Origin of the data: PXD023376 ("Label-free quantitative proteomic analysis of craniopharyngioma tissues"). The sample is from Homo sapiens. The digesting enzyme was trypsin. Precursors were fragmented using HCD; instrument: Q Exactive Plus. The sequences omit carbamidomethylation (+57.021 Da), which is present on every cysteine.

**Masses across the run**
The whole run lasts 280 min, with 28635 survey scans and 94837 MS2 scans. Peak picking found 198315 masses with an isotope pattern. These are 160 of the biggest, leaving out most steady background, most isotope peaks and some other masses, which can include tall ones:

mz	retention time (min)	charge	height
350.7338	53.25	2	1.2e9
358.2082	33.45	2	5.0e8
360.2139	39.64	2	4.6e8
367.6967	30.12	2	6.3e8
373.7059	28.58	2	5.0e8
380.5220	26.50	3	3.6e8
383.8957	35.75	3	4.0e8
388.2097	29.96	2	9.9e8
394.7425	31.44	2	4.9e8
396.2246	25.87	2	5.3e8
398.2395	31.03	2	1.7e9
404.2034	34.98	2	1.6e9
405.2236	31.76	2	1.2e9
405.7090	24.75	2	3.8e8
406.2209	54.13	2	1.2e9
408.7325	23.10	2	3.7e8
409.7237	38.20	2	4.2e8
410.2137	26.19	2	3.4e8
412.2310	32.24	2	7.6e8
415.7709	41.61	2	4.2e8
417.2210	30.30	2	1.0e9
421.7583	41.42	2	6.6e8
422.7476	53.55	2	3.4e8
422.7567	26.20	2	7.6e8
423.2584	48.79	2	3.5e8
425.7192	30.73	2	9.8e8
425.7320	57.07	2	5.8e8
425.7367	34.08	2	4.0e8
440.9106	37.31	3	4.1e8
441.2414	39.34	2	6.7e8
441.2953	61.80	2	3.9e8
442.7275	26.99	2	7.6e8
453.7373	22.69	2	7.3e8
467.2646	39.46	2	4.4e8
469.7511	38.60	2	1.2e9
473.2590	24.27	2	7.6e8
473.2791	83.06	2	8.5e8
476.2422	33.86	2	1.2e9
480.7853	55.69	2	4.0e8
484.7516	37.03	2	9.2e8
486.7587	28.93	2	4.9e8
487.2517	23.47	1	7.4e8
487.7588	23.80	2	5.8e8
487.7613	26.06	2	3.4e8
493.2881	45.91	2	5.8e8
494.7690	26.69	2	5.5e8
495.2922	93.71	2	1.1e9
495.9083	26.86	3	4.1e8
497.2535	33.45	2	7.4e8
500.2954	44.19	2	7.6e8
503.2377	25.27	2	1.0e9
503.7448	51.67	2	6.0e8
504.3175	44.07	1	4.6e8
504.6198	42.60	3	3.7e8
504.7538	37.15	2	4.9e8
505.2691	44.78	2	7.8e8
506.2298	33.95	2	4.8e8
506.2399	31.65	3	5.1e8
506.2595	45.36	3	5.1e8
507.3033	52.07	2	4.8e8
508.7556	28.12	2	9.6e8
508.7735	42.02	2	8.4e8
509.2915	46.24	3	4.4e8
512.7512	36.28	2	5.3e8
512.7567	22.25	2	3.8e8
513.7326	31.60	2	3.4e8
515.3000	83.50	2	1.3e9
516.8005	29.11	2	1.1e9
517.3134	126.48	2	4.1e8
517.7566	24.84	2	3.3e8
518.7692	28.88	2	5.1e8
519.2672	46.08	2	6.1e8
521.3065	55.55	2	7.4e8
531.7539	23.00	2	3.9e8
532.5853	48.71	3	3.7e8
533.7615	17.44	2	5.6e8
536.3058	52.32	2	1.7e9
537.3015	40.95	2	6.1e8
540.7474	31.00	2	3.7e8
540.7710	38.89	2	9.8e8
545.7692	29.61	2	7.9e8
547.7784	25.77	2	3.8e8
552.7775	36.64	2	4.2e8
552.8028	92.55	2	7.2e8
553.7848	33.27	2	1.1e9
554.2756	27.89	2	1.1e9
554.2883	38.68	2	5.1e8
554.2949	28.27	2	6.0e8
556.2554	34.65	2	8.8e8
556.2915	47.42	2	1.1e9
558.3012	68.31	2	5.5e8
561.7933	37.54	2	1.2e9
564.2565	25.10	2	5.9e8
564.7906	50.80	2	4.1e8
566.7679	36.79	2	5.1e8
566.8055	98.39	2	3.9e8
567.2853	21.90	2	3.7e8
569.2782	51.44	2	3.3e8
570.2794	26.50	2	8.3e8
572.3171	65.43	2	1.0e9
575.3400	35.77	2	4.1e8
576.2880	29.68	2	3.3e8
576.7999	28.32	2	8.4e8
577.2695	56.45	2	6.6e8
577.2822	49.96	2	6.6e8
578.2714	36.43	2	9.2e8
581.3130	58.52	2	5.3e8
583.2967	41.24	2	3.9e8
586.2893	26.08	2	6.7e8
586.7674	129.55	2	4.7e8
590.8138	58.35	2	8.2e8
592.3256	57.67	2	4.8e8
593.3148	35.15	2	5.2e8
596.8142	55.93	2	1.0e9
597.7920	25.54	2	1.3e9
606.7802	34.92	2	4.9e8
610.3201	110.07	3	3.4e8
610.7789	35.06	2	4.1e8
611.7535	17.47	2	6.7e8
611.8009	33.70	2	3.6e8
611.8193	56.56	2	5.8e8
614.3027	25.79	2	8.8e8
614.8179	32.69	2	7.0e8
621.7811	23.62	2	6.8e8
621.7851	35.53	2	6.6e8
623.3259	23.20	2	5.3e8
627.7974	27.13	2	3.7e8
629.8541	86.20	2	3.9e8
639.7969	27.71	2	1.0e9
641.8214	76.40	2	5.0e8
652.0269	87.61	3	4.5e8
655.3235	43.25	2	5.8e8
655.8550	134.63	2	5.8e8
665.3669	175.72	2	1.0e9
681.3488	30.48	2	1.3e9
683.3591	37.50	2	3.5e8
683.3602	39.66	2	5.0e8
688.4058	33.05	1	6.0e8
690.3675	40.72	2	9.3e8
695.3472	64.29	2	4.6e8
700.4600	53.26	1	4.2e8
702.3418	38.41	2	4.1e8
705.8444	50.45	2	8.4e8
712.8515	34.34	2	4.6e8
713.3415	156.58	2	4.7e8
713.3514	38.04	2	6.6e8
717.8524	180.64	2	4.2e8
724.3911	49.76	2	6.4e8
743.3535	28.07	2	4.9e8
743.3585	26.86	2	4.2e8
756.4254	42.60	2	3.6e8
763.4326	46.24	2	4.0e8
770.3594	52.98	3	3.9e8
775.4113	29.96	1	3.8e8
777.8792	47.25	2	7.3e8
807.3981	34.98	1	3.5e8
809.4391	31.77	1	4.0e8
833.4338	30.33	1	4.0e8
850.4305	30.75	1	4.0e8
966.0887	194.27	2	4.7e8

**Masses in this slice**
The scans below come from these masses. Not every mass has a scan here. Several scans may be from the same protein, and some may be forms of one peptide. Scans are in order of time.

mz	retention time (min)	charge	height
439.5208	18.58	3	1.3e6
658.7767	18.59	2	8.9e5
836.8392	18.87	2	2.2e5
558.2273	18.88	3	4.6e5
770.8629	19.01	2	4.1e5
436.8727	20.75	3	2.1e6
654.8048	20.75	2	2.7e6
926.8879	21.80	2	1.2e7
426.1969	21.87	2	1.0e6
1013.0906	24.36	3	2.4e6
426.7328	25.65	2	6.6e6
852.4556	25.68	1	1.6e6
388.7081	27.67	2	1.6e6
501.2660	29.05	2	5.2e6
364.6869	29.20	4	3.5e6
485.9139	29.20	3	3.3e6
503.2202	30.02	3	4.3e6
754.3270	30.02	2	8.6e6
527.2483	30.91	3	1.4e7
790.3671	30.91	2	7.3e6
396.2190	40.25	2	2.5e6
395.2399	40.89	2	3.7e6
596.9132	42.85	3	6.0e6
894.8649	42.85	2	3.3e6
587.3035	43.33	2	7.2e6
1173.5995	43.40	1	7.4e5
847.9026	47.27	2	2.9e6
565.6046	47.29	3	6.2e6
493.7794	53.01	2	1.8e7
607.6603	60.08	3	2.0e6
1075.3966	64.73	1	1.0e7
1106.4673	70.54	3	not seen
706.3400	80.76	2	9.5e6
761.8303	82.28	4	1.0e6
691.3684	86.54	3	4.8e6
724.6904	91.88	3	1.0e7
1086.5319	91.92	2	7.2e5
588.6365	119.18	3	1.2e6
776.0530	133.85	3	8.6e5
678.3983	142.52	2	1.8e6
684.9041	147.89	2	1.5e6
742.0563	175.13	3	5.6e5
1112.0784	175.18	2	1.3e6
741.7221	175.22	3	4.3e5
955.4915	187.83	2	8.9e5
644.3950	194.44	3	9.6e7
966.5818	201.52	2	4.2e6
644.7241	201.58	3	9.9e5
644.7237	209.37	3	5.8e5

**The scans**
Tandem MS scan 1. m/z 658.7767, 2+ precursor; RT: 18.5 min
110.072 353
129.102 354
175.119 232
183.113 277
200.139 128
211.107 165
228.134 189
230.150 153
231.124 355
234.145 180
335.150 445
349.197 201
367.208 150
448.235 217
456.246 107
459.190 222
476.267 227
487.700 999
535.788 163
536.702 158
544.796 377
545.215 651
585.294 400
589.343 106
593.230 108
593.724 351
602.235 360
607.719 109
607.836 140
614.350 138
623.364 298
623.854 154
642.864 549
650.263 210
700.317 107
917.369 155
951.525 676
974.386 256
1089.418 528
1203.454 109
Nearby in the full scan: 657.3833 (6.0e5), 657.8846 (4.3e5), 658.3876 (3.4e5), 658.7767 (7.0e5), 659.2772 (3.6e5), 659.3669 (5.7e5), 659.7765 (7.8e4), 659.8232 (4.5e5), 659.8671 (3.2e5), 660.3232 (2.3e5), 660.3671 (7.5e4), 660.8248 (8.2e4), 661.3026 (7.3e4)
Interpreted peaks: 175.119 y(1) +R | 335.150 y(2) +C | 448.235 y(3) +I | 585.294 y(4) +H | 700.317 y(5) +D | 917.369 y(7) +GC | 459.190 y(7)^2 | 974.386 y(8) +G | 487.700 y(8)^2 | 1089.418 y(9) +N[Deamidated] | 545.215 y(9)^2 | 1203.454 y(10) +N | 602.235 y(10)^2 | 228.134 b(2) +LN | 536.702 y(9)-NH3^2 | 593.230 y(10)-H2O^2 | 593.724 y(10)-NH3^2 | 211.107 b(2)-NH3 | 200.139 a(2) | 650.263 precursor-NH3^2 | 110.072 Imm-H
Candidate: LNN[Deamidated]GGCDHICR, very strong

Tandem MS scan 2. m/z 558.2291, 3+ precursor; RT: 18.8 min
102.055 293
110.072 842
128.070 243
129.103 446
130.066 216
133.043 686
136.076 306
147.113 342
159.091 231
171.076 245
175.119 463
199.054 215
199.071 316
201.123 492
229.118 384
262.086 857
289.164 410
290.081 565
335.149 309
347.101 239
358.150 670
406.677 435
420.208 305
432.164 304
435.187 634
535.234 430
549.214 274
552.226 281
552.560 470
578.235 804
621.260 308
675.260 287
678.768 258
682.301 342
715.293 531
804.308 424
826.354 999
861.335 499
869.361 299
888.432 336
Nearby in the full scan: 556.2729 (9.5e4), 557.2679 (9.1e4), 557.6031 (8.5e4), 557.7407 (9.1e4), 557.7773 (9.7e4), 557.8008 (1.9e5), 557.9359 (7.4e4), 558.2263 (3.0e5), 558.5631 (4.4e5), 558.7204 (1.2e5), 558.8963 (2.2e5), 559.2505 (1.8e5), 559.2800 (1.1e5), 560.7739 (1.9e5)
Interpreted peaks: 175.119 y(1) +R | 289.164 y(2) +N | 578.235 y(4) +CE | 715.293 y(5) +H | 358.150 y(5)^2 | 406.677 y(6)^2 +P | 869.361 y(7) +G | 435.187 y(7)^2 | 621.260 y(10)^2 +GWE | 678.768 y(11)^2 +D | 432.164 b(3) +CRD | 675.260 b(5) +GW | 804.308 b(6) +E | 861.335 b(7) +G | 133.043 a(1) | 552.226 precursor-H2O^3 | 552.560 precursor-NH3^3 | 262.086 internal CE-CO | 290.081 internal CE | 102.055 Imm-E | 110.072 Imm-H | 159.091 Imm-W
Candidate: CRDGWEGPHCENR, very strong

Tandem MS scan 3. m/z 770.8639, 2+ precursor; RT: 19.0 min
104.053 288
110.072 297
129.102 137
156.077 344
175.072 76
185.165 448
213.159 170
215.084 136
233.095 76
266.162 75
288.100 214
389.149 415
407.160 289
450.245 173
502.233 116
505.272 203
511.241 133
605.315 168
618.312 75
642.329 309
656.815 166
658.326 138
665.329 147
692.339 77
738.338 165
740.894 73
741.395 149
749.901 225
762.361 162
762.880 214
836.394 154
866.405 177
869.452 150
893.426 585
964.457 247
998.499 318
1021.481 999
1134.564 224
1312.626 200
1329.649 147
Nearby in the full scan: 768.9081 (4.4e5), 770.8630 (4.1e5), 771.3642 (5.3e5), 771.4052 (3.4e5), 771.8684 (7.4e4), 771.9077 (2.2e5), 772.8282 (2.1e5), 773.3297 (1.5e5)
Interpreted peaks: 156.077 y(1) +H | 605.315 y(5) | 692.339 y(6) +S | 836.394 y(8) +GS | 893.426 y(9) +G | 964.457 y(10) +A | 1021.481 y(11) +G | 511.241 y(11)^2 | 1134.564 y(12) +L | 618.312 y(13)^2 +T | 175.072 b(2) +SS | 407.160 b(4) +MT | 266.162 y(2)-H2O | 288.100 b(3)-H2O | 389.149 b(4)-H2O | 502.233 b(5)-H2O | 762.361 precursor-NH3^2 | 215.084 internal MT-H2O | 233.095 internal MT | 450.245 internal PSHK | 104.053 Imm-M | 110.072 Imm-H
Candidate: SSMTLGAGGSSPSHKH, very strong

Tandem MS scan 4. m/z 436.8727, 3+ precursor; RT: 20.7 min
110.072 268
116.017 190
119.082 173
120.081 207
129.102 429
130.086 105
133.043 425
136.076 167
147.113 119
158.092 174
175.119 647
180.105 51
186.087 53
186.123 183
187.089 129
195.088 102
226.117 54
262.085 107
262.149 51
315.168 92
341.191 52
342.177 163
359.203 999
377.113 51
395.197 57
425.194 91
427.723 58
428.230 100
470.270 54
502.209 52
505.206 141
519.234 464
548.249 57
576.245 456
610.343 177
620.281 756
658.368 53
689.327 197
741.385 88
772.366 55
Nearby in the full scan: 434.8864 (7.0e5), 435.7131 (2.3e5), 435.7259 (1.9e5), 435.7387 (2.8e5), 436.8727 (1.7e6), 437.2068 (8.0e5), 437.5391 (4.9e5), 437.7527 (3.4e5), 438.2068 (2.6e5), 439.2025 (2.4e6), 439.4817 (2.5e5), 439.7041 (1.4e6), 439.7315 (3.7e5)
Interpreted peaks: 175.119 y(1) +R | 262.149 y(2) +S | 359.203 y(3) +P | 180.105 y(3)^2 | 519.234 y(4) +C | 620.281 y(5) +T | 505.206 b(4) | 576.245 b(5) +A | 689.327 b(6) +L | 158.092 y(1)-NH3 | 341.191 y(3)-H2O | 342.177 y(3)-NH3 | 502.209 y(4)-NH3 | 226.117 b(2)-H2O | 772.366 b(7)-H2O | 548.249 a(5) | 262.085 internal TC | 377.113 internal DTC | 133.043 Imm-C(cam)
Candidate: KDTCALTCPSR, very strong

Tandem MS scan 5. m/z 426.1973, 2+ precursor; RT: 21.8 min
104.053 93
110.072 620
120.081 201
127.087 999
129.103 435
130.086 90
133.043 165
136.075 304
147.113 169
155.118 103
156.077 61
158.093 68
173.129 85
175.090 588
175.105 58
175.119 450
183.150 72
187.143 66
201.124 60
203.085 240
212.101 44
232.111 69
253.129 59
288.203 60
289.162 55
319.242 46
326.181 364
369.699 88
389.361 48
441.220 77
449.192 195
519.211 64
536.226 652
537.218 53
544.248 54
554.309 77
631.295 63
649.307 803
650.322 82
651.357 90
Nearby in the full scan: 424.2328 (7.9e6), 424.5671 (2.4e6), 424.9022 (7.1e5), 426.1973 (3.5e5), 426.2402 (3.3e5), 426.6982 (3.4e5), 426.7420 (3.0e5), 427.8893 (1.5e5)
Interpreted peaks: 175.119 y(1) +R | 289.162 y(2) +N | 449.192 y(3) +C | 536.226 y(4) +S | 649.307 y(5) +L | 203.085 b(2) +AM | 158.093 y(1)-NH3 | 631.295 y(5)-H2O | 175.090 a(2) | 173.129 internal LS-CO | 201.124 internal LS | 104.053 Imm-M | 133.043 Imm-C(cam)
Candidate: AMLSCNR, very strong

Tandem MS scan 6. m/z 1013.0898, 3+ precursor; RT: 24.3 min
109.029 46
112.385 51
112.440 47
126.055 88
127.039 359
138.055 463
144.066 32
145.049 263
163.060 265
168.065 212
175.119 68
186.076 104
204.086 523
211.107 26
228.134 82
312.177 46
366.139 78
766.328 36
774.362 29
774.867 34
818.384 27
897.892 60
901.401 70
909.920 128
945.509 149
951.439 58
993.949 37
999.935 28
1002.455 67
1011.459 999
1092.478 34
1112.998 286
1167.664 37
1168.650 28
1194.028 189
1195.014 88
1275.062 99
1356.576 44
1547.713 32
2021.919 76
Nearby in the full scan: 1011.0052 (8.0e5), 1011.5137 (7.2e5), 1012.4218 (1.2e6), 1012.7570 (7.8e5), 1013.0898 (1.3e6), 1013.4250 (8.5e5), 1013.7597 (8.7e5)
Interpreted peaks: 175.119 y(1) +R | 312.177 y(2) +H | 228.134 b(2) +VQ | 766.328 b(7) | 211.107 b(2)-NH3 | 138.055 ox HexNAc fragment | 144.066 ox HexNAc fragment | 168.065 ox HexNAc-2H2O | 186.076 ox HexNAc-H2O | 204.086 ox HexNAc | 366.139 ox HexHexNAc | 909.920 Y0^2 | 1011.459 Y1^2 | 1112.998 Y2^2 | 1194.028 Y3^2 | 1275.062 Y4^2 | 2021.919 Y1
Candidate: VQCSPGHYYN[Glycan:HexNAc2Hex5]TSIHR via the M+2 peak, strong

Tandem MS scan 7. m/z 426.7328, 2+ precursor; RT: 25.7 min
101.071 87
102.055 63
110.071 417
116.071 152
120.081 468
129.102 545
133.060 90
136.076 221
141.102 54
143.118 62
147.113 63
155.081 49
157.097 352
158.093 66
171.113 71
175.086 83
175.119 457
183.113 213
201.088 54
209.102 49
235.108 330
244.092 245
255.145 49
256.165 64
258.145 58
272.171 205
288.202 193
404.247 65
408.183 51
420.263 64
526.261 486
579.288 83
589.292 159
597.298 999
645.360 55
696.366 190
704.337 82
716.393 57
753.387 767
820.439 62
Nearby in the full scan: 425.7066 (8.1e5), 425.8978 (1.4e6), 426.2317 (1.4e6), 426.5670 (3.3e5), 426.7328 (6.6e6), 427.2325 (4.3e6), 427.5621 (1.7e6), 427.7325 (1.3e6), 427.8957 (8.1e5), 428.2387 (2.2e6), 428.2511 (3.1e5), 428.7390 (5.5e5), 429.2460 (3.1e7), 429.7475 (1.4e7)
Interpreted peaks: 175.119 y(1) +R | 526.261 y(4) +TYS | 597.298 y(5) +A | 696.366 y(6) +V | 753.387 y(7) +G | 157.097 b(2) +VG | 256.165 b(3) +V | 158.093 y(1)-NH3 | 408.183 y(3)-NH3 | 579.288 y(5)-H2O | 129.102 a(2) | 143.118 internal VA-CO | 171.113 internal VA | 136.076 Imm-Y
Candidate: VGVATYSR, very strong

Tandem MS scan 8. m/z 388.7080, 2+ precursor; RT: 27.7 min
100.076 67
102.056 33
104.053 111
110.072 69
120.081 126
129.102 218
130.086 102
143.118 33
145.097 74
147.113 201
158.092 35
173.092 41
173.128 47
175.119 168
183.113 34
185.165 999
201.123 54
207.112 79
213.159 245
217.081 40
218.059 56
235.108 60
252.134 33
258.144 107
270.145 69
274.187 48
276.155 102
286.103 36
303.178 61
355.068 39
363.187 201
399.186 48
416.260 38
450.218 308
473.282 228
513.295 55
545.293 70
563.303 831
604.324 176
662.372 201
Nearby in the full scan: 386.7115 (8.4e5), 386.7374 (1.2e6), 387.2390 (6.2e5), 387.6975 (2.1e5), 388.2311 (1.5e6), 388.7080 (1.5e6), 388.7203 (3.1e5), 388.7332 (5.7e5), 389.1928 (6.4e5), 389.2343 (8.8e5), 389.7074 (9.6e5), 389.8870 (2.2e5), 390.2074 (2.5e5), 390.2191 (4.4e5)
Interpreted peaks: 175.119 y(1) +R | 303.178 y(3) +AG | 416.260 y(4) +L | 473.282 y(5) +G | 604.324 y(6) +M | 173.092 b(2) +AT | 158.092 y(1)-NH3 | 145.097 a(2) | 104.053 Imm-M
Candidate: ATMGLAGR, very strong

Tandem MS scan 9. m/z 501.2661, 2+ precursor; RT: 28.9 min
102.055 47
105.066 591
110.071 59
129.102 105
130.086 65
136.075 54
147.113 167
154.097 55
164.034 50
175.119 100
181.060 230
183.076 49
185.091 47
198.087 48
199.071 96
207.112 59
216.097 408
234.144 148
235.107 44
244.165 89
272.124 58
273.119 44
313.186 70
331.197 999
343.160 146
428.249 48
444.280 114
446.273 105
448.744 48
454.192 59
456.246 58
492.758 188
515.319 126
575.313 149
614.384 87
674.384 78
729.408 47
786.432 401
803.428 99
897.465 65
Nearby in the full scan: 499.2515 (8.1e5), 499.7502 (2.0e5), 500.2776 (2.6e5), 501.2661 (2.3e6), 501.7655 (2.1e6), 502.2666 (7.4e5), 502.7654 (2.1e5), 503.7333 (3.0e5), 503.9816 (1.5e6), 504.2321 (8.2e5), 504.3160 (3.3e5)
Interpreted peaks: 147.113 y(1) +K | 234.144 y(2) +S | 331.197 y(3) +P | 444.280 y(4) +L | 515.319 y(5) +A | 614.384 y(6) +V | 729.408 y(7) +D | 786.432 y(8) +G | 216.097 b(2) +SQ | 273.119 b(3) +G | 129.102 y(1)-H2O | 130.086 y(1)-NH3 | 313.186 y(3)-H2O | 897.465 y(9)-NH3 | 448.744 y(9)-H2O^2 | 198.087 b(2)-H2O | 199.071 b(2)-NH3 | 185.091 internal PS | 272.124 internal GDV | 343.160 internal GDVA
Candidate: SQGDVALPSK, very strong
Probably mixed in: QAEVELASR (2+), giving 175.119 y(1) | 446.273 y(4) | 575.313 y(5) | 674.384 y(6) | 803.428 y(7)

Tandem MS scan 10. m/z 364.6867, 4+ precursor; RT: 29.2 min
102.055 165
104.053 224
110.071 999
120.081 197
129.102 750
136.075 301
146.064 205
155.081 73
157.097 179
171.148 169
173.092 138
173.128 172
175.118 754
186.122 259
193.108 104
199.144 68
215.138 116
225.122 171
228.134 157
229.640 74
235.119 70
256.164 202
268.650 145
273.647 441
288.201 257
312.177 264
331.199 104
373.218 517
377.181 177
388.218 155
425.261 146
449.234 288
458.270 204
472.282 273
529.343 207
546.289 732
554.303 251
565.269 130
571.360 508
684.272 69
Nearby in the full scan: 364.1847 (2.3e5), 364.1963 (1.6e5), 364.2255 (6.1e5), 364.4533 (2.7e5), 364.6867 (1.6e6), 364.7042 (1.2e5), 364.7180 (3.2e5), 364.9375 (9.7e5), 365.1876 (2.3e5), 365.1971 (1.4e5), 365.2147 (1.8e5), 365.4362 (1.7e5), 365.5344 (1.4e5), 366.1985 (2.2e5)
Interpreted peaks: 175.118 y(1) +R | 312.177 y(2) +H | 449.234 y(3) +H | 225.122 y(3)^2 | 546.289 y(4) +P | 273.647 y(4)^2 | 565.269 y(9)^2 | 377.181 y(9)^3 | 228.134 b(2) +LN | 235.119 internal PH | 104.053 Imm-M | 110.071 Imm-H
Candidate: LNVHMDSIPHHR, very strong

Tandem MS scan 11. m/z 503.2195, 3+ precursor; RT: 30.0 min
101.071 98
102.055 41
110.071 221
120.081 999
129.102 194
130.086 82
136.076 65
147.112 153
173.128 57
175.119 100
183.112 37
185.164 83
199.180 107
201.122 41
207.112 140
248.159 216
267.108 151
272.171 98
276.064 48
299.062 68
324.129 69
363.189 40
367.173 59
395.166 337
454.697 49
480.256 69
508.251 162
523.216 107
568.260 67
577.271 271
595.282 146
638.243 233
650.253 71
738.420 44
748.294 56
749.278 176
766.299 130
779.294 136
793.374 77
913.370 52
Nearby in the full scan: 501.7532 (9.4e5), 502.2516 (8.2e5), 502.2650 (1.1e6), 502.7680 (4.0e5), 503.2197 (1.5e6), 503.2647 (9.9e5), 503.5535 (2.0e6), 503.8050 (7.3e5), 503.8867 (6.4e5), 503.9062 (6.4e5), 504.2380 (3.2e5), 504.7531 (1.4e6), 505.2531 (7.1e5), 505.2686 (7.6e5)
Interpreted peaks: 147.112 y(1) +K | 248.159 y(2) +T | 363.189 y(3) +D | 523.216 y(4) +C | 638.243 y(5) +D | 766.299 y(6) +Q | 913.370 y(7) +F | 267.108 b(2) +HE | 324.129 b(3) +G | 395.166 b(4) +A | 508.251 b(5) +I | 595.282 b(6) +S | 129.102 y(1)-H2O | 130.086 y(1)-NH3 | 748.294 y(6)-H2O | 749.278 y(6)-NH3 | 577.271 b(6)-H2O | 367.173 a(4) | 480.256 a(5) | 173.128 internal IS-CO | 183.112 internal IS-H2O | 201.122 internal IS | 276.064 internal DC | 101.071 Imm-Q | 102.055 Imm-E | 110.071 Imm-H | 120.081 Imm-F
Candidate: HEGAISFQDCDTK, very strong

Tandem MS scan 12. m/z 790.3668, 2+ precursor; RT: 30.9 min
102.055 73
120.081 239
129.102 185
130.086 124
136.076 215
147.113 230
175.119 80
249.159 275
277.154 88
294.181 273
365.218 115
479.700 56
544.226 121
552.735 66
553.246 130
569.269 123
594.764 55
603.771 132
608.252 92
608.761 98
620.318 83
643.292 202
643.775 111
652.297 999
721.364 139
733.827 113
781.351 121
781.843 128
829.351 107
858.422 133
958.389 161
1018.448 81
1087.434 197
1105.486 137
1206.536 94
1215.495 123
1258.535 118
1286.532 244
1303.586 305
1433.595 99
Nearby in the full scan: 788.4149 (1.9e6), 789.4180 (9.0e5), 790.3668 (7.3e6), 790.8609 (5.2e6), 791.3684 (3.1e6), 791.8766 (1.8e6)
Interpreted peaks: 175.119 y(1) +R | 620.318 y(5) | 721.364 y(6) +T | 858.422 y(7) +H | 1018.448 y(8) +C | 1105.486 y(9) +S | 553.246 y(9)^2 | 1206.536 y(10) +T | 603.771 y(10)^2 | 1303.586 y(11) +P | 652.297 y(11)^2 | 733.827 y(12)^2 +Y | 277.154 b(2) +LY | 594.764 y(10)-H2O^2 | 643.292 y(11)-H2O^2 | 249.159 a(2) | 136.076 Imm-Y
Candidate: LYPTSCHTACTLR, strong

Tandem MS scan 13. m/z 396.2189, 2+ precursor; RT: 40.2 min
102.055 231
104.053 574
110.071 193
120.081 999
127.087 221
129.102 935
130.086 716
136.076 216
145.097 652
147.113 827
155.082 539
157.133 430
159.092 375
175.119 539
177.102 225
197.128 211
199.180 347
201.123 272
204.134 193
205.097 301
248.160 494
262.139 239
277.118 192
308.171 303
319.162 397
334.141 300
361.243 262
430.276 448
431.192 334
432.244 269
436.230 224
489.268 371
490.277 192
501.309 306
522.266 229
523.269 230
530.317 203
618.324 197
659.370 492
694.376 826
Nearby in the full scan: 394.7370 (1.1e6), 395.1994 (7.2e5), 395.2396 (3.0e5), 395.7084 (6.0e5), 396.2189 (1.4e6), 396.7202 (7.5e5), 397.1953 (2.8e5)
Interpreted peaks: 147.113 y(1) +K | 248.160 y(2) +T | 361.243 y(3) +L | 694.376 y(6) +GFE | 155.082 b(2) +PG | 431.192 b(4) +FE | 129.102 y(1)-H2O | 130.086 y(1)-NH3 | 127.087 a(2) | 334.141 internal GFE | 102.055 Imm-E | 120.081 Imm-F
Candidate: PGFELTK, very strong

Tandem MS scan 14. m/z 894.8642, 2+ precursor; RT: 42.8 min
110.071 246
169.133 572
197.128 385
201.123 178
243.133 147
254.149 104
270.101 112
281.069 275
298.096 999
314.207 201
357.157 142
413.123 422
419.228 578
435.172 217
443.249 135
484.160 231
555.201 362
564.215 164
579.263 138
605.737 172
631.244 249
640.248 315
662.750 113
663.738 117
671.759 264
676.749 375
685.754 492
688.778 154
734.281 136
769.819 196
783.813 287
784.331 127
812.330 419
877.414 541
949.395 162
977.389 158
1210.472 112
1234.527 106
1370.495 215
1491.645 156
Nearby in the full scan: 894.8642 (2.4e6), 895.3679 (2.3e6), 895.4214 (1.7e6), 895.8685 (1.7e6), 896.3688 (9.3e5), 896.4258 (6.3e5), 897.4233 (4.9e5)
Interpreted peaks: 419.228 y(4) | 579.263 y(5) +C | 977.389 y(8) +HCT | 1234.527 y(11) +TGV | 1491.645 y(14) +DAA | 298.096 b(2) +CH | 413.123 b(3) +D | 484.160 b(4) +A | 555.201 b(5) +A | 812.330 b(8) +TGV | 949.395 b(9) +H | 1210.472 b(11) +CT | 605.737 b(11)^2 | 1370.495 b(12) +C | 685.754 b(12)^2 | 734.281 b(13)^2 +P | 783.813 b(14)^2 +V | 676.749 b(12)-H2O^2 | 270.101 a(2) | 169.133 internal PV-CO | 197.128 internal PV | 254.149 internal PVG | 357.157 internal CPV | 110.071 Imm-H
Candidate: CHDAATGVHCTCPVGF, very strong

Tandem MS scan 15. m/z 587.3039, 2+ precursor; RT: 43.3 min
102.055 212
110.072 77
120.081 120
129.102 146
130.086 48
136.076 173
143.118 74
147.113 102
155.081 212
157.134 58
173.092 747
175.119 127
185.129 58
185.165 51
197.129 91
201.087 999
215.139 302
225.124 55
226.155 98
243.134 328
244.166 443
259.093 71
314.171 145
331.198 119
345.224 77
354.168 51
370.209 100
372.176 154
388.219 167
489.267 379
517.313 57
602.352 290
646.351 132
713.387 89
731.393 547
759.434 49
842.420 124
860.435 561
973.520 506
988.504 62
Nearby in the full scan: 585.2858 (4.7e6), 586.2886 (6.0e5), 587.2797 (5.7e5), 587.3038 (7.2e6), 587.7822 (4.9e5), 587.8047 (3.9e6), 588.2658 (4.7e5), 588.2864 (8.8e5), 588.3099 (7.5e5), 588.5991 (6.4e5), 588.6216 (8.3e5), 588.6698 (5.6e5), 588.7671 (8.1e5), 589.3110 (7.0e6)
Interpreted peaks: 147.113 y(1) +K | 244.166 y(2) +P | 331.198 y(3) +S | 388.219 y(4) +G | 489.267 y(5) +T | 602.352 y(6) +I | 731.393 y(7) +E | 860.435 y(8) +E | 973.520 y(9) +L | 201.087 b(2) +AE | 314.171 b(3) +L | 129.102 y(1)-H2O | 130.086 y(1)-NH3 | 226.155 y(2)-H2O | 370.209 y(4)-H2O | 713.387 y(7)-H2O | 842.420 y(8)-H2O | 173.092 a(2) | 197.129 internal IT-H2O | 215.139 internal IT | 225.124 internal EL-H2O | 243.134 internal EL | 259.093 internal EE | 354.168 internal ELE-H2O | 372.176 internal ELE | 102.055 Imm-E
Candidate: AELEEITGSPK, very strong

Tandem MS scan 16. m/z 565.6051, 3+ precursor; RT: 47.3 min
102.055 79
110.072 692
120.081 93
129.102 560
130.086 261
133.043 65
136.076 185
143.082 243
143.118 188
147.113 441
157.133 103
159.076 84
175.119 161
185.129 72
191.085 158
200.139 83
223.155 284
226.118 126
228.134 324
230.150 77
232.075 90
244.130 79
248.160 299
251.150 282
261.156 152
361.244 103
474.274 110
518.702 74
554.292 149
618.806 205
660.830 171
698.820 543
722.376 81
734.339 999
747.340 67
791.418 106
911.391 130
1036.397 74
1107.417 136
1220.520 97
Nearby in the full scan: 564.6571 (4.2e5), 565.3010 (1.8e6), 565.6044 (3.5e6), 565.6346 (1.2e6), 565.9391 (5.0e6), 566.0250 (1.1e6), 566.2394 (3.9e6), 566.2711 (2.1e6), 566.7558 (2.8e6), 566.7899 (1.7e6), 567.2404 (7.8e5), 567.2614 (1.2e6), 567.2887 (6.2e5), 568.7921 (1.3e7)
Compared with scan 13, this peptide measures about 903.37 Da heavier. The peaks in common include scan 13's y(1), y(2) and y(3).
Interpreted peaks: 147.113 y(1) +K | 248.160 y(2) +T | 361.244 y(3) +L | 618.806 y(10)^2 | 698.820 y(11)^2 +C | 734.339 y(12)^2 +A | 228.134 b(3) +GGI | 129.102 y(1)-H2O | 130.086 y(1)-NH3 | 230.150 y(2)-H2O | 200.139 a(3) | 157.133 internal IA-CO | 185.129 internal IA | 232.075 internal AC | 102.055 Imm-E | 120.081 Imm-F | 133.043 Imm-C(cam)
Candidate: GGIACECRPGFELTK, very strong

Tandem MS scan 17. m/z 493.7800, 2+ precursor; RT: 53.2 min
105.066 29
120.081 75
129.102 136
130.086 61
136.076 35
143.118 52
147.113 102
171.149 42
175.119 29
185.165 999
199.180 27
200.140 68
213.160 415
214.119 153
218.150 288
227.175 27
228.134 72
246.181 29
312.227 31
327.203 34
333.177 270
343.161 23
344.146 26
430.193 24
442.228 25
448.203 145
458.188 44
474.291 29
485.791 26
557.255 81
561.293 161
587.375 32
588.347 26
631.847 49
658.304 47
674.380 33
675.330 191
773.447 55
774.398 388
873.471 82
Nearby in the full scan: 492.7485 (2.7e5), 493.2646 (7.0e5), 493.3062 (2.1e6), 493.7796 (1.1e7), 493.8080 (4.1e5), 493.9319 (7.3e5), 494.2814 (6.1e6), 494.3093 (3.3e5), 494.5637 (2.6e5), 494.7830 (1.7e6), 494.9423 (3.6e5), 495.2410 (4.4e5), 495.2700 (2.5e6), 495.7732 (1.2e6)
Interpreted peaks: 147.113 y(1) +K | 333.177 y(3) +EG | 774.398 y(7) | 873.471 y(8) +V | 213.160 b(2) +LV | 129.102 y(1)-H2O | 130.086 y(1)-NH3 | 185.165 a(2) | 442.228 internal ESPK
Candidate: LVESPKEGK, moderate; or VNIGEVLDK, very weak

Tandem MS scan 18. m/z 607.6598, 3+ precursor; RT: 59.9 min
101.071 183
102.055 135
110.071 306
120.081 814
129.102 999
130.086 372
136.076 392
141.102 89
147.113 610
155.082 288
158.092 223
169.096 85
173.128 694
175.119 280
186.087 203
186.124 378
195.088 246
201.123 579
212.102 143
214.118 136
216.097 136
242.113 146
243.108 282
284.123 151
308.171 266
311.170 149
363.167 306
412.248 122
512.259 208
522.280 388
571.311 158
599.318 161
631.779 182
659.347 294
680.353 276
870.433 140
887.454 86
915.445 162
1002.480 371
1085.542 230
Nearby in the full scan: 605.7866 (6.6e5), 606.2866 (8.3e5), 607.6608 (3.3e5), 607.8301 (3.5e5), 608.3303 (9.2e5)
Interpreted peaks: 147.113 y(1) +K | 571.311 y(11)^2 | 195.088 b(2) +GH | 308.171 b(3) +L | 512.259 b(5) +FG | 680.353 b(7) +PA | 129.102 y(1)-H2O | 130.086 y(1)-NH3 | 284.123 internal PGE | 101.071 Imm-Q | 102.055 Imm-E | 110.071 Imm-H | 120.081 Imm-F
Candidate: GHLFGPAPGEQTQAVAIK, strong

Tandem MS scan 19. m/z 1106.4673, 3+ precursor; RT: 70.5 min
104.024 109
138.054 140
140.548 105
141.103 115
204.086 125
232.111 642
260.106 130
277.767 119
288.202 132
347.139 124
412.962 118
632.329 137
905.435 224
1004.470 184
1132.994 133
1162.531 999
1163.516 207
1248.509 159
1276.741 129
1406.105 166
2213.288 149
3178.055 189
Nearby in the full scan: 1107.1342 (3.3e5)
Interpreted peaks: 905.435 y(8) | 1162.531 y(10) +PC | 1132.994 y(19)^2 | 1406.105 y(24)^2 | 260.106 b(2) +CV | 347.139 b(3) +S | 232.111 a(2)
Candidate: CVSCPQGTYYHGQTEQCVPCPAGTFQER, weak

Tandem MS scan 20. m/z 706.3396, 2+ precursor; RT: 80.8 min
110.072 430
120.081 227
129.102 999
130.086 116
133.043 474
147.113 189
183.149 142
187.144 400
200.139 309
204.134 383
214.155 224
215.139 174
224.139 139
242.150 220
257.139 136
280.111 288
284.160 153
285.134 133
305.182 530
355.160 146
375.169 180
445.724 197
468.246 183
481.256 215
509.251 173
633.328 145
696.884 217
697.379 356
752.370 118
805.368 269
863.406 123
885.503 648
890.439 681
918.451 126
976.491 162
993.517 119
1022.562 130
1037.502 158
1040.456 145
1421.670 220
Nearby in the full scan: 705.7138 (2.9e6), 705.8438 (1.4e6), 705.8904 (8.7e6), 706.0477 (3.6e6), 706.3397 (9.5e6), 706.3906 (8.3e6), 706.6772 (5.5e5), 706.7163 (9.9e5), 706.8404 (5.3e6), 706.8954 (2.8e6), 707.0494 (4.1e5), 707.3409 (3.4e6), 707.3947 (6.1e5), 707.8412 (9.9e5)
Interpreted peaks: 147.113 y(1) +K | 890.439 y(9) | 445.724 y(9)^2 | 1037.502 y(10) +F | 215.139 b(2) +TL | 375.169 b(3) +C | 129.102 y(1)-H2O | 130.086 y(1)-NH3 | 187.144 a(2) | 120.081 Imm-F | 133.043 Imm-C(cam)
Candidate: TLCFPCGGGLTTK, strong
Probably mixed in: QLFHPEQLITGK (2+), giving 204.134 y(2) | 242.150 b(2) | 305.182 y(3) | 752.370 b(6) | 885.503 y(8) | 993.517 b(8) | 1022.562 y(9)

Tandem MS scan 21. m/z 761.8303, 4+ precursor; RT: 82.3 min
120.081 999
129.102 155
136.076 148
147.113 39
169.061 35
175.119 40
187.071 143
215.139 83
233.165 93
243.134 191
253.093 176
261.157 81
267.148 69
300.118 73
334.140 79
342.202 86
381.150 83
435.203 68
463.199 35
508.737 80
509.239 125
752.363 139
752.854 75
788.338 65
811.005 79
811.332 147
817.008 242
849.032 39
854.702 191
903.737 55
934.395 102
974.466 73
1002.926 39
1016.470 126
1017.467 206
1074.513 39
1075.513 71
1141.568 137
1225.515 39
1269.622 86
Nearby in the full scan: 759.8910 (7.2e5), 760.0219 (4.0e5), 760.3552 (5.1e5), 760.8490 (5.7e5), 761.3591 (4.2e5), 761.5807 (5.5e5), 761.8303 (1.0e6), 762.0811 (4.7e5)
Interpreted peaks: 147.113 y(1) +K | 261.157 y(2) +N | 934.395 y(15)^2 | 1002.926 y(16)^2 +H | 817.008 y(20)^3 | 854.702 y(21)^3 +L | 903.737 y(22)^3 +F | 187.071 b(2) +EG | 334.140 b(3) +F | 129.102 y(1)-H2O | 169.061 b(2)-H2O | 463.199 b(4)-H2O | 120.081 Imm-F
Candidate: EGFFLSDNQHTCIQRPEEGMNCMNK via the M+2 peak, moderate; or EGFFLSDN[Deamidated]QHTCIQRPEEGMNCMNK via the M+1 peak, very weak

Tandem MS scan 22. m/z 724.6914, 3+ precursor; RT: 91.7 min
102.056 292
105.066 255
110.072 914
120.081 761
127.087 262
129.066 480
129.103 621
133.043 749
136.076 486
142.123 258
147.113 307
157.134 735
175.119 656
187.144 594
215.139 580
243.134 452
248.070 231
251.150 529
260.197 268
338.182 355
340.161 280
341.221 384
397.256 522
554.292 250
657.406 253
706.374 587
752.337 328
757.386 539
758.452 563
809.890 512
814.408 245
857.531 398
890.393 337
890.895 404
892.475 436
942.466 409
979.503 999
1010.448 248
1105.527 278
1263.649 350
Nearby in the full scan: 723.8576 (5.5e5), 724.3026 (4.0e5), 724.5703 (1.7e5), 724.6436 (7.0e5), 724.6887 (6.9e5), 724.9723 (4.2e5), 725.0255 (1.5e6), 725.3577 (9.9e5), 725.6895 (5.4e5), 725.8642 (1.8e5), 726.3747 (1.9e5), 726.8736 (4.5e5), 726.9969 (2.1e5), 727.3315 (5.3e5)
Interpreted peaks: 147.113 y(1) +K | 260.197 y(2) +L | 397.256 y(3) +H | 657.406 y(5) +FI | 758.452 y(6) +T | 857.531 y(7) +V | 809.890 y(13)^2 | 215.139 b(2) +IT | 554.292 b(7) | 129.103 y(1)-H2O | 187.144 a(2) | 102.056 Imm-E | 110.072 Imm-H | 120.081 Imm-F | 133.043 Imm-C(cam)
Candidate: ITGPGGAPCSECQVTFIHLK, strong

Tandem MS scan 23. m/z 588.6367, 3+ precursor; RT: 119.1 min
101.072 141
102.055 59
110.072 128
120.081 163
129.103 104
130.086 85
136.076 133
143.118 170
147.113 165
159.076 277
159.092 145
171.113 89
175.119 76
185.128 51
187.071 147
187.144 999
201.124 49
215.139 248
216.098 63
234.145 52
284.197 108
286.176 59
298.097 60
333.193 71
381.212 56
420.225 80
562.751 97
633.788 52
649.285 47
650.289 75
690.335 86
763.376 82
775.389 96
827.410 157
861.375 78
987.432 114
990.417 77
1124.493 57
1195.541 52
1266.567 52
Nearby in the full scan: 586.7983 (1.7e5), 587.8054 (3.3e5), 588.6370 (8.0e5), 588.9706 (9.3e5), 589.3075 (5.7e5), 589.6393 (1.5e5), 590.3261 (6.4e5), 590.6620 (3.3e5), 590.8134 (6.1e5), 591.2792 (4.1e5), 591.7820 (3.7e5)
Interpreted peaks: 147.113 y(1) +K | 333.193 y(2) +W | 420.225 y(3) +S | 827.410 y(6) +PFY | 987.432 y(7) +C | 1124.493 y(8) +H | 562.751 y(8)^2 | 1195.541 y(9) +A | 1266.567 y(10) +A | 633.788 y(10)^2 | 690.335 y(11)^2 +L | 775.389 y(13)^2 +AV | 215.139 b(2) +TL | 286.176 b(3) +A | 129.103 y(1)-H2O | 130.086 y(1)-NH3 | 187.144 a(2) | 143.118 internal AV-CO | 171.113 internal AV | 185.128 internal LA | 284.197 internal LAV | 298.097 internal HC | 110.072 Imm-H | 120.081 Imm-F | 136.076 Imm-Y | 159.092 Imm-W
Candidate: TLAVLAAHCPFYSWK, very strong

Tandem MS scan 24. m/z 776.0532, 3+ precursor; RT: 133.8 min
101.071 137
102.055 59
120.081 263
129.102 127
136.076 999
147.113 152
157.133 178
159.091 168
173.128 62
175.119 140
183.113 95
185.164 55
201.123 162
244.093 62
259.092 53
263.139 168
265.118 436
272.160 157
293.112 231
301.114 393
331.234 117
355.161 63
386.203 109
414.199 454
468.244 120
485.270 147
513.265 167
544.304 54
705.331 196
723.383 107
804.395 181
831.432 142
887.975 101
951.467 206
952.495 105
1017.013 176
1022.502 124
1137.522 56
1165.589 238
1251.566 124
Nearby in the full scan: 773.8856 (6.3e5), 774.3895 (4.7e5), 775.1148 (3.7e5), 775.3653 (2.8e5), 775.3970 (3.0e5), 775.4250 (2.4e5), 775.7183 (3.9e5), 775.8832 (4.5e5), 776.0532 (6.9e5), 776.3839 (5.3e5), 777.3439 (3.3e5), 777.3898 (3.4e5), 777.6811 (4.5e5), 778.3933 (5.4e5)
Interpreted peaks: 147.113 y(1) +K | 331.234 y(3) +AL | 831.432 y(14)^2 | 887.975 y(15)^2 +L | 952.495 y(16)^2 +E | 1017.013 y(17)^2 +E | 293.112 b(2) +YE | 129.102 y(1)-H2O | 265.118 a(2) | 102.055 Imm-E | 120.081 Imm-F | 136.076 Imm-Y
Candidate: YEEELSLRPCVENEFVALK via the M+1 peak, strong

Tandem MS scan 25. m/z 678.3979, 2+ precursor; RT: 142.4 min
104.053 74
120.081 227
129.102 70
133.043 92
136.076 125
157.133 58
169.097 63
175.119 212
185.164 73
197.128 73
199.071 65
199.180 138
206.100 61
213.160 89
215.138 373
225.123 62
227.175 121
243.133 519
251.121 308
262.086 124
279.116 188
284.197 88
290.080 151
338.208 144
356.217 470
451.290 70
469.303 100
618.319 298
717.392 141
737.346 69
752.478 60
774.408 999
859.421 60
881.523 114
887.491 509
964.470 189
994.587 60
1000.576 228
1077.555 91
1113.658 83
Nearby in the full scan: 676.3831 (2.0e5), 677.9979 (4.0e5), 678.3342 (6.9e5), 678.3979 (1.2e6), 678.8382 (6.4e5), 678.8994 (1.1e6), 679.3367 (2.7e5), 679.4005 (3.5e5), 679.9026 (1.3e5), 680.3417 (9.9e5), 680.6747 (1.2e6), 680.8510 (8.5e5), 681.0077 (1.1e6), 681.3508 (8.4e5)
Interpreted peaks: 175.119 y(1) +R | 618.319 y(6) | 717.392 y(7) +V | 774.408 y(8) +G | 887.491 y(9) +L | 1000.576 y(10) +L | 1113.658 y(11) +L | 243.133 b(2) +EL | 356.217 b(3) +L | 469.303 b(4) +L | 225.123 b(2)-H2O | 338.208 b(3)-H2O | 451.290 b(4)-H2O | 215.138 a(2) | 199.180 internal LL-CO | 227.175 internal LL | 284.197 internal LLG
Candidate: ELLLLGVGSEAVR, very strong

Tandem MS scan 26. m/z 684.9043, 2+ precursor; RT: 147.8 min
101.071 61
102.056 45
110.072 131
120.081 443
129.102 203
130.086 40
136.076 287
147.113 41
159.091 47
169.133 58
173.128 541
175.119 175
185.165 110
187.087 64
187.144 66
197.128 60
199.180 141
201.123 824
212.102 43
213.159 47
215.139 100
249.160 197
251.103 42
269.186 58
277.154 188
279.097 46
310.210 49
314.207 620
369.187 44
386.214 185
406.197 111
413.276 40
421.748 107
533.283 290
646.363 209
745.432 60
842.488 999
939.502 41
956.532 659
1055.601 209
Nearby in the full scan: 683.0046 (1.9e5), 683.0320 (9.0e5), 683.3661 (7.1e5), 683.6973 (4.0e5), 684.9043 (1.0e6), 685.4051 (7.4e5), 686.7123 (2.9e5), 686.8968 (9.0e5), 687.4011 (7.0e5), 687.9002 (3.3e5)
Interpreted peaks: 175.119 y(1) +R | 386.214 y(3) +PN | 533.283 y(4) +F | 646.363 y(5) +L | 745.432 y(6) +V | 842.488 y(7) +P | 421.748 y(7)^2 | 956.532 y(8) +N | 1055.601 y(9) +V | 201.123 b(2) +SL | 314.207 b(3) +L | 413.276 b(4) +V | 369.187 y(3)-NH3 | 939.502 y(8)-NH3 | 173.128 a(2) | 169.133 internal PV-CO | 185.165 internal LV-CO | 197.128 internal PV | 212.102 internal NP | 213.159 internal LV | 310.210 internal PVL | 120.081 Imm-F
Candidate: SLLVNPVLFPNR, very strong

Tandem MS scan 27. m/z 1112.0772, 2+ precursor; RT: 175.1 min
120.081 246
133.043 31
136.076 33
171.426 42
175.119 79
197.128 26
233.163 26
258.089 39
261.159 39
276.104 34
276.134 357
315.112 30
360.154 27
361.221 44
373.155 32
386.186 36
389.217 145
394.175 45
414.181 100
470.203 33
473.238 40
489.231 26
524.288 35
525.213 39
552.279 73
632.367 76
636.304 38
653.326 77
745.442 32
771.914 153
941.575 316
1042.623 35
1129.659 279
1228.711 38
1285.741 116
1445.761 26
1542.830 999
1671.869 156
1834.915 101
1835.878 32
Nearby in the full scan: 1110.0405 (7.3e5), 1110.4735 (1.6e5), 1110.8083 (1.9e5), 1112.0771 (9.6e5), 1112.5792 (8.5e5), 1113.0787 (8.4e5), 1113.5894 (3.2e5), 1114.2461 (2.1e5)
Interpreted peaks: 175.119 y(1) +R | 632.367 y(6) | 745.442 y(7) +L | 941.575 y(9) +PV | 1042.623 y(10) +T | 1129.659 y(11) +S | 1228.711 y(12) +V | 1285.741 y(13) +G | 1445.761 y(14) +C | 1542.830 y(15) +P | 771.914 y(15)^2 | 1671.869 y(16) +E | 1834.915 y(17) +Y | 276.134 b(3) +GAF | 389.217 b(4) +L | 552.279 b(5) +Y | 361.221 a(4) | 524.288 a(5) | 197.128 internal PV | 233.163 internal FL-CO | 258.089 internal PC | 261.159 internal FL | 315.112 internal PCG | 414.181 internal PCGV | 120.081 Imm-F | 133.043 Imm-C(cam) | 136.076 Imm-Y
Candidate: GAFLYEPCGVSTPVLSTGVLR, very strong

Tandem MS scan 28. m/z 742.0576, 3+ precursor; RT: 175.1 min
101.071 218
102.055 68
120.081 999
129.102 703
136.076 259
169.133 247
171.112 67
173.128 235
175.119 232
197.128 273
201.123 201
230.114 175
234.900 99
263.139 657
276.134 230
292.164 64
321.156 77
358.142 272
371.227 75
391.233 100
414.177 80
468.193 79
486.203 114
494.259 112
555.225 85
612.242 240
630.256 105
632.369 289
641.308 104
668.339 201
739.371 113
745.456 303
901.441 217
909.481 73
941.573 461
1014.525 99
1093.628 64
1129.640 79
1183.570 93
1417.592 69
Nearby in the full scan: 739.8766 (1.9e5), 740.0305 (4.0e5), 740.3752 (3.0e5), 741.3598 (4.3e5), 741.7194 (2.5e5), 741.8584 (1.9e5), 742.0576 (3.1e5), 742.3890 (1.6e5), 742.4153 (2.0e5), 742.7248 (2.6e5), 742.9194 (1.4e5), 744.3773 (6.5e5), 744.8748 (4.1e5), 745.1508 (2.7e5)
Interpreted peaks: 175.119 y(1) +R | 632.369 y(6) | 745.456 y(7) +L | 941.573 y(9) +PV | 1129.640 y(11) +ST | 276.134 b(3) +GAF | 101.071 a(2) | 371.227 internal TGVL | 414.177 internal PCGV | 102.055 Imm-E | 120.081 Imm-F | 136.076 Imm-Y
Candidate: GAFLYEPCGVSTPVLSTGVLR via the M+1 peak, strong

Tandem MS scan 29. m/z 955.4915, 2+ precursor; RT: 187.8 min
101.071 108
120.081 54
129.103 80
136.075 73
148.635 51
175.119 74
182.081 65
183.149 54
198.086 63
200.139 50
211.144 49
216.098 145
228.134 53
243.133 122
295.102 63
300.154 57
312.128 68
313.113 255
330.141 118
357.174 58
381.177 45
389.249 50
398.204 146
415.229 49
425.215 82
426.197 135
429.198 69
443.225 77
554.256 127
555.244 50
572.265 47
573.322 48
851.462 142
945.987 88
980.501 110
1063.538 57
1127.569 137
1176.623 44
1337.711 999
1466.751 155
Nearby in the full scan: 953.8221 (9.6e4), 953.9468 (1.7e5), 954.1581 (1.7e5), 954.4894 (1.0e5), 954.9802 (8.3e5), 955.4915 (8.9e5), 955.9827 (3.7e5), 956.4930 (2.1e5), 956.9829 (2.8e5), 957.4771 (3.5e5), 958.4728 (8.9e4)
Interpreted peaks: 175.119 y(1) +R | 389.249 y(3) +TL | 851.462 y(7) | 980.501 y(8) +E | 1127.569 y(9) +F | 1337.711 y(11) +PL | 1466.751 y(12) +E | 313.113 b(3)-H2O | 426.197 b(4)-H2O | 555.244 b(5)-H2O | 183.149 internal PL-CO | 200.139 internal NL-CO | 211.144 internal PL | 228.134 internal NL | 243.133 internal LE | 357.174 internal NLE | 120.081 Imm-F | 136.075 Imm-Y
Candidate: ESNLEPLFEGYIETLR, strong

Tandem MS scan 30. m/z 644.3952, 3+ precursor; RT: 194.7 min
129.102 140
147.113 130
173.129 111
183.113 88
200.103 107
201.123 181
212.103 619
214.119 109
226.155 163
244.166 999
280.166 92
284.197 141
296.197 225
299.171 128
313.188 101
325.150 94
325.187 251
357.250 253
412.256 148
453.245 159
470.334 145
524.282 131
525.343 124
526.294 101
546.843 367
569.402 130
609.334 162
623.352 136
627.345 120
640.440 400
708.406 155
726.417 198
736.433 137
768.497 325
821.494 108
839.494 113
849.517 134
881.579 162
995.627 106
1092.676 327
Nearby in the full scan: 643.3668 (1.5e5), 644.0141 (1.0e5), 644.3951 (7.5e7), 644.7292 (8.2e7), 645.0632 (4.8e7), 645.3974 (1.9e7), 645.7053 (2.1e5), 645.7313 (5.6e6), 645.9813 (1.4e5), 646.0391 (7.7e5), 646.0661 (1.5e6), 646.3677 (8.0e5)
Interpreted peaks: 147.113 y(1) +K | 244.166 y(2) +P | 357.250 y(3) +L | 470.334 y(4) +L | 569.402 y(5) +V | 640.440 y(6) +A | 768.497 y(7) +Q | 881.579 y(8) +I | 995.627 y(9) +N | 1092.676 y(10) +P | 546.843 y(10)^2 | 201.123 b(2) +VT | 627.345 b(7) | 726.417 b(8) +V | 839.494 b(9) +L | 129.102 y(1)-H2O | 226.155 y(2)-H2O | 183.113 b(2)-H2O | 296.197 b(3)-H2O | 609.334 b(7)-H2O | 708.406 b(8)-H2O | 821.494 b(9)-H2O | 173.129 a(2) | 200.103 internal AQ | 212.103 internal PN | 214.119 internal GGV | 284.197 internal AVL | 299.171 internal QAV | 313.188 internal IAQ | 325.187 internal LPN | 412.256 internal IQAV | 453.245 internal PNIQ | 524.282 internal PNIQA | 623.352 internal PNIQAV
Candidate: VTIAQGGVLPNIQAVLLPK, very strong

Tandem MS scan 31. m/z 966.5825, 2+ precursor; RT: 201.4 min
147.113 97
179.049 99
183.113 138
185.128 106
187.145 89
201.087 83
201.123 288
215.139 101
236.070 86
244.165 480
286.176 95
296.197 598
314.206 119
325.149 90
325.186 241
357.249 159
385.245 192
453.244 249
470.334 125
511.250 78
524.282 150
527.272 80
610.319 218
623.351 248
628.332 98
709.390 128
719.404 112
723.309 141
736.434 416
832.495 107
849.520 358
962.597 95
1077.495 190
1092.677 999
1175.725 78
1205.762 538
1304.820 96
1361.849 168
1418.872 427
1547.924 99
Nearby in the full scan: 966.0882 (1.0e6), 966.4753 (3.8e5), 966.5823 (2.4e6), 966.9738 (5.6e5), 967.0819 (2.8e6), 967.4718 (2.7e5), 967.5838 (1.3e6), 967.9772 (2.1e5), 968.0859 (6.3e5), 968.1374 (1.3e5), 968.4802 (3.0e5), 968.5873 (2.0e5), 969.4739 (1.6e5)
Against scan 30, the neutral mass is about 0.99 Da heavier. Recurring here: that scan's b(2), y(1), y(2), y(3), y(4) and y(10). Shifted by that mass: that scan's b(7) to 628.332.
Interpreted peaks: 147.113 y(1) +K | 244.165 y(2) +P | 357.249 y(3) +L | 470.334 y(4) +L | 1092.677 y(10) | 1205.762 y(11) +L | 1304.820 y(12) +V | 1361.849 y(13) +G | 1418.872 y(14) +G | 1547.924 y(15) +Q[Deamidated] | 201.123 b(2) +VT | 314.206 b(3) +I | 385.245 b(4) +A | 628.332 b(7) +Q[Deamidated]GG | 183.113 b(2)-H2O | 296.197 b(3)-H2O | 610.319 b(7)-H2O | 709.390 b(8)-H2O | 185.128 internal IA | 187.145 internal TI-CO | 201.087 internal AQ[Deamidated] | 215.139 internal TI | 286.176 internal TIA | 325.186 internal LPN | 453.244 internal PNIQ | 524.282 internal PNIQA | 623.351 internal PNIQAV
Candidate: VTIAQ[Deamidated]GGVLPNIQAVLLPK, very strong

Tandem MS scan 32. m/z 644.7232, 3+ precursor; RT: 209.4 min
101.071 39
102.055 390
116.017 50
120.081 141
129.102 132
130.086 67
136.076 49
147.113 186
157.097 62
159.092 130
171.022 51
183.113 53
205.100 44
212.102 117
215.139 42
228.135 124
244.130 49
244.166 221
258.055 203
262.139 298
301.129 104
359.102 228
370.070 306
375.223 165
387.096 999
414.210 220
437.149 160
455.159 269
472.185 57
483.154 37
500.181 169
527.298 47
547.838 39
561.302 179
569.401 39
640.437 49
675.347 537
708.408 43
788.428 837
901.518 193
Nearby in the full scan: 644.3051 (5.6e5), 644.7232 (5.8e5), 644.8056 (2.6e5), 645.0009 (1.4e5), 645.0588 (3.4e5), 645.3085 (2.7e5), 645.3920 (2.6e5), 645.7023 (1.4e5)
Interpreted peaks: 147.113 y(1) +K | 244.166 y(2) +P | 569.401 y(5) +VLL | 640.437 y(6) +A | 129.102 y(1)-H2O | 130.086 y(1)-NH3 | 183.113 b(2)-H2O | 708.408 b(8)-H2O | 101.071 Imm-Q
Candidate: VTIAQGGVLPNIQAVLLPK via the M+1 peak, very weak; or KKTVFPGAVPVLPASPPPK via the M+2 peak, very weak

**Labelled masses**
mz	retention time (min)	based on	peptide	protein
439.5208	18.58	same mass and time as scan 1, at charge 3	LNN[Deamidated]GGCDHICR	SCUBE3
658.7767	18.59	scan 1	LNN[Deamidated]GGCDHICR	SCUBE3
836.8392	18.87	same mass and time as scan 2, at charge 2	CRDGWEGPHCENR	VWA2
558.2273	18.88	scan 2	CRDGWEGPHCENR	VWA2
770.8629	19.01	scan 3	SSMTLGAGGSSPSHKH	KRT82 (or a close relative)
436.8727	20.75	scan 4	KDTCALTCPSR	SCUBE3
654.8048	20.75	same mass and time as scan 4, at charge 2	KDTCALTCPSR	SCUBE3
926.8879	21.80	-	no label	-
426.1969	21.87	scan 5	AMLSCNR	SCUBE3
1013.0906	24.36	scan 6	VQCSPGHYYN[Glycan:HexNAc2Hex5]TSIHR via the M+2 peak	SCUBE3
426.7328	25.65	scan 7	VGVATYSR	VWA2
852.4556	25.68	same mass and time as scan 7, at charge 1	VGVATYSR	VWA2
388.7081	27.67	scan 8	ATMGLAGR	ALG2
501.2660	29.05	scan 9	SQGDVALPSK	VWA2
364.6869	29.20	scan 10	LNVHMDSIPHHR	SELENOT
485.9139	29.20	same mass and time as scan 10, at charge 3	LNVHMDSIPHHR	SELENOT
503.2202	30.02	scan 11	HEGAISFQDCDTK	SCUBE3
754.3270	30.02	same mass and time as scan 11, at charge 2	HEGAISFQDCDTK	SCUBE3
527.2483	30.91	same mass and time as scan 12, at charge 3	LYPTSCHTACTLR	MFGE8
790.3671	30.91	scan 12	LYPTSCHTACTLR	MFGE8
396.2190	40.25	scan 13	PGFELTK	SCUBE3
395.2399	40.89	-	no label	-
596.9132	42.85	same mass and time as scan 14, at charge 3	CHDAATGVHCTCPVGF	SCUBE3
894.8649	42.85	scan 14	CHDAATGVHCTCPVGF	SCUBE3
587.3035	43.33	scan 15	AELEEITGSPK	VWA2
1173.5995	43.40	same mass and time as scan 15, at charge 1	AELEEITGSPK	VWA2
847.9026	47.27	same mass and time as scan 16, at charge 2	GGIACECRPGFELTK	SCUBE3
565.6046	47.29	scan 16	GGIACECRPGFELTK	SCUBE3
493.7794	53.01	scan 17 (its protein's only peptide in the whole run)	LVESPKEGK (uncertain)	CCNL2, if the peptide is right (rests on one peptide)
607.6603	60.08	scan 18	GHLFGPAPGEQTQAVAIK	ROR2
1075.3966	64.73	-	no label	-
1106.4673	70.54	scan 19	CVSCPQGTYYHGQTEQCVPCPAGTFQER (uncertain)	SCUBE3, if the peptide is right
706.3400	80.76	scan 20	TLCFPCGGGLTTK	SCUBE3
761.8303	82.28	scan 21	EGFFLSDNQHTCIQRPEEGMNCMNK via the M+2 peak (uncertain)	SCUBE3
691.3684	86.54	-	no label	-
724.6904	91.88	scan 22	ITGPGGAPCSECQVTFIHLK	SCUBE3
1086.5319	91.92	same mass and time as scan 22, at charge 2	ITGPGGAPCSECQVTFIHLK	SCUBE3
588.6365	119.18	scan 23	TLAVLAAHCPFYSWK	VWA2
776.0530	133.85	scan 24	YEEELSLRPCVENEFVALK via the M+1 peak	KRT82 (or a close relative)
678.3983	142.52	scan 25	ELLLLGVGSEAVR	VWA2
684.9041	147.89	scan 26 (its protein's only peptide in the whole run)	SLLVNPVLFPNR	TMEM70 (rests on one peptide)
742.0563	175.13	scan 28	GAFLYEPCGVSTPVLSTGVLR via the M+1 peak	KRT82 (or a close relative)
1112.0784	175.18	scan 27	GAFLYEPCGVSTPVLSTGVLR	KRT82 (or a close relative)
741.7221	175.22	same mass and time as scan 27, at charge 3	GAFLYEPCGVSTPVLSTGVLR	KRT82 (or a close relative)
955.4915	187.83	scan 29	ESNLEPLFEGYIETLR	-
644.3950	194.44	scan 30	VTIAQGGVLPNIQAVLLPK	H2AC21 (or a close relative)
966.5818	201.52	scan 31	VTIAQ[Deamidated]GGVLPNIQAVLLPK	H2AC21 (or a close relative)
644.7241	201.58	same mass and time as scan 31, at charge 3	VTIAQ[Deamidated]GGVLPNIQAVLLPK	H2AC21 (or a close relative)
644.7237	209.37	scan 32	VTIAQGGVLPNIQAVLLPK via the M+1 peak (only a guess)	H2AC21 (or a close relative), if the peptide is right

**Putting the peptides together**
- Scans 1, 4, 5, 6, 11, 13, 14, 16, 20, 21 and 22: 11 peptides of Signal peptide, CUB and EGF-like domain-containing protein 3 (SCUBE3, Q8IX30). These scans cover residues 140-164, 178-192, 251-266, 283-293, 412-418, 422-432, 508-527 and 721-761 of its 993 residues. Scan 19 may belong here too.
- Scans 2, 7, 9, 15, 23 and 25: 6 peptides of von Willebrand factor A domain-containing protein 2 (VWA2, Q5GFL6). These scans cover residues 162-171, 266-280, 382-389, 472-495 and 738-750 of its 755 residues.
- Scans 3, 24, 27 and 28: 3 peptides of Keratin, type II cuticular Hb2 (KRT82, Q9NSB4). These scans cover residues 208-226, 447-467 and 498-513 of its 513 residues.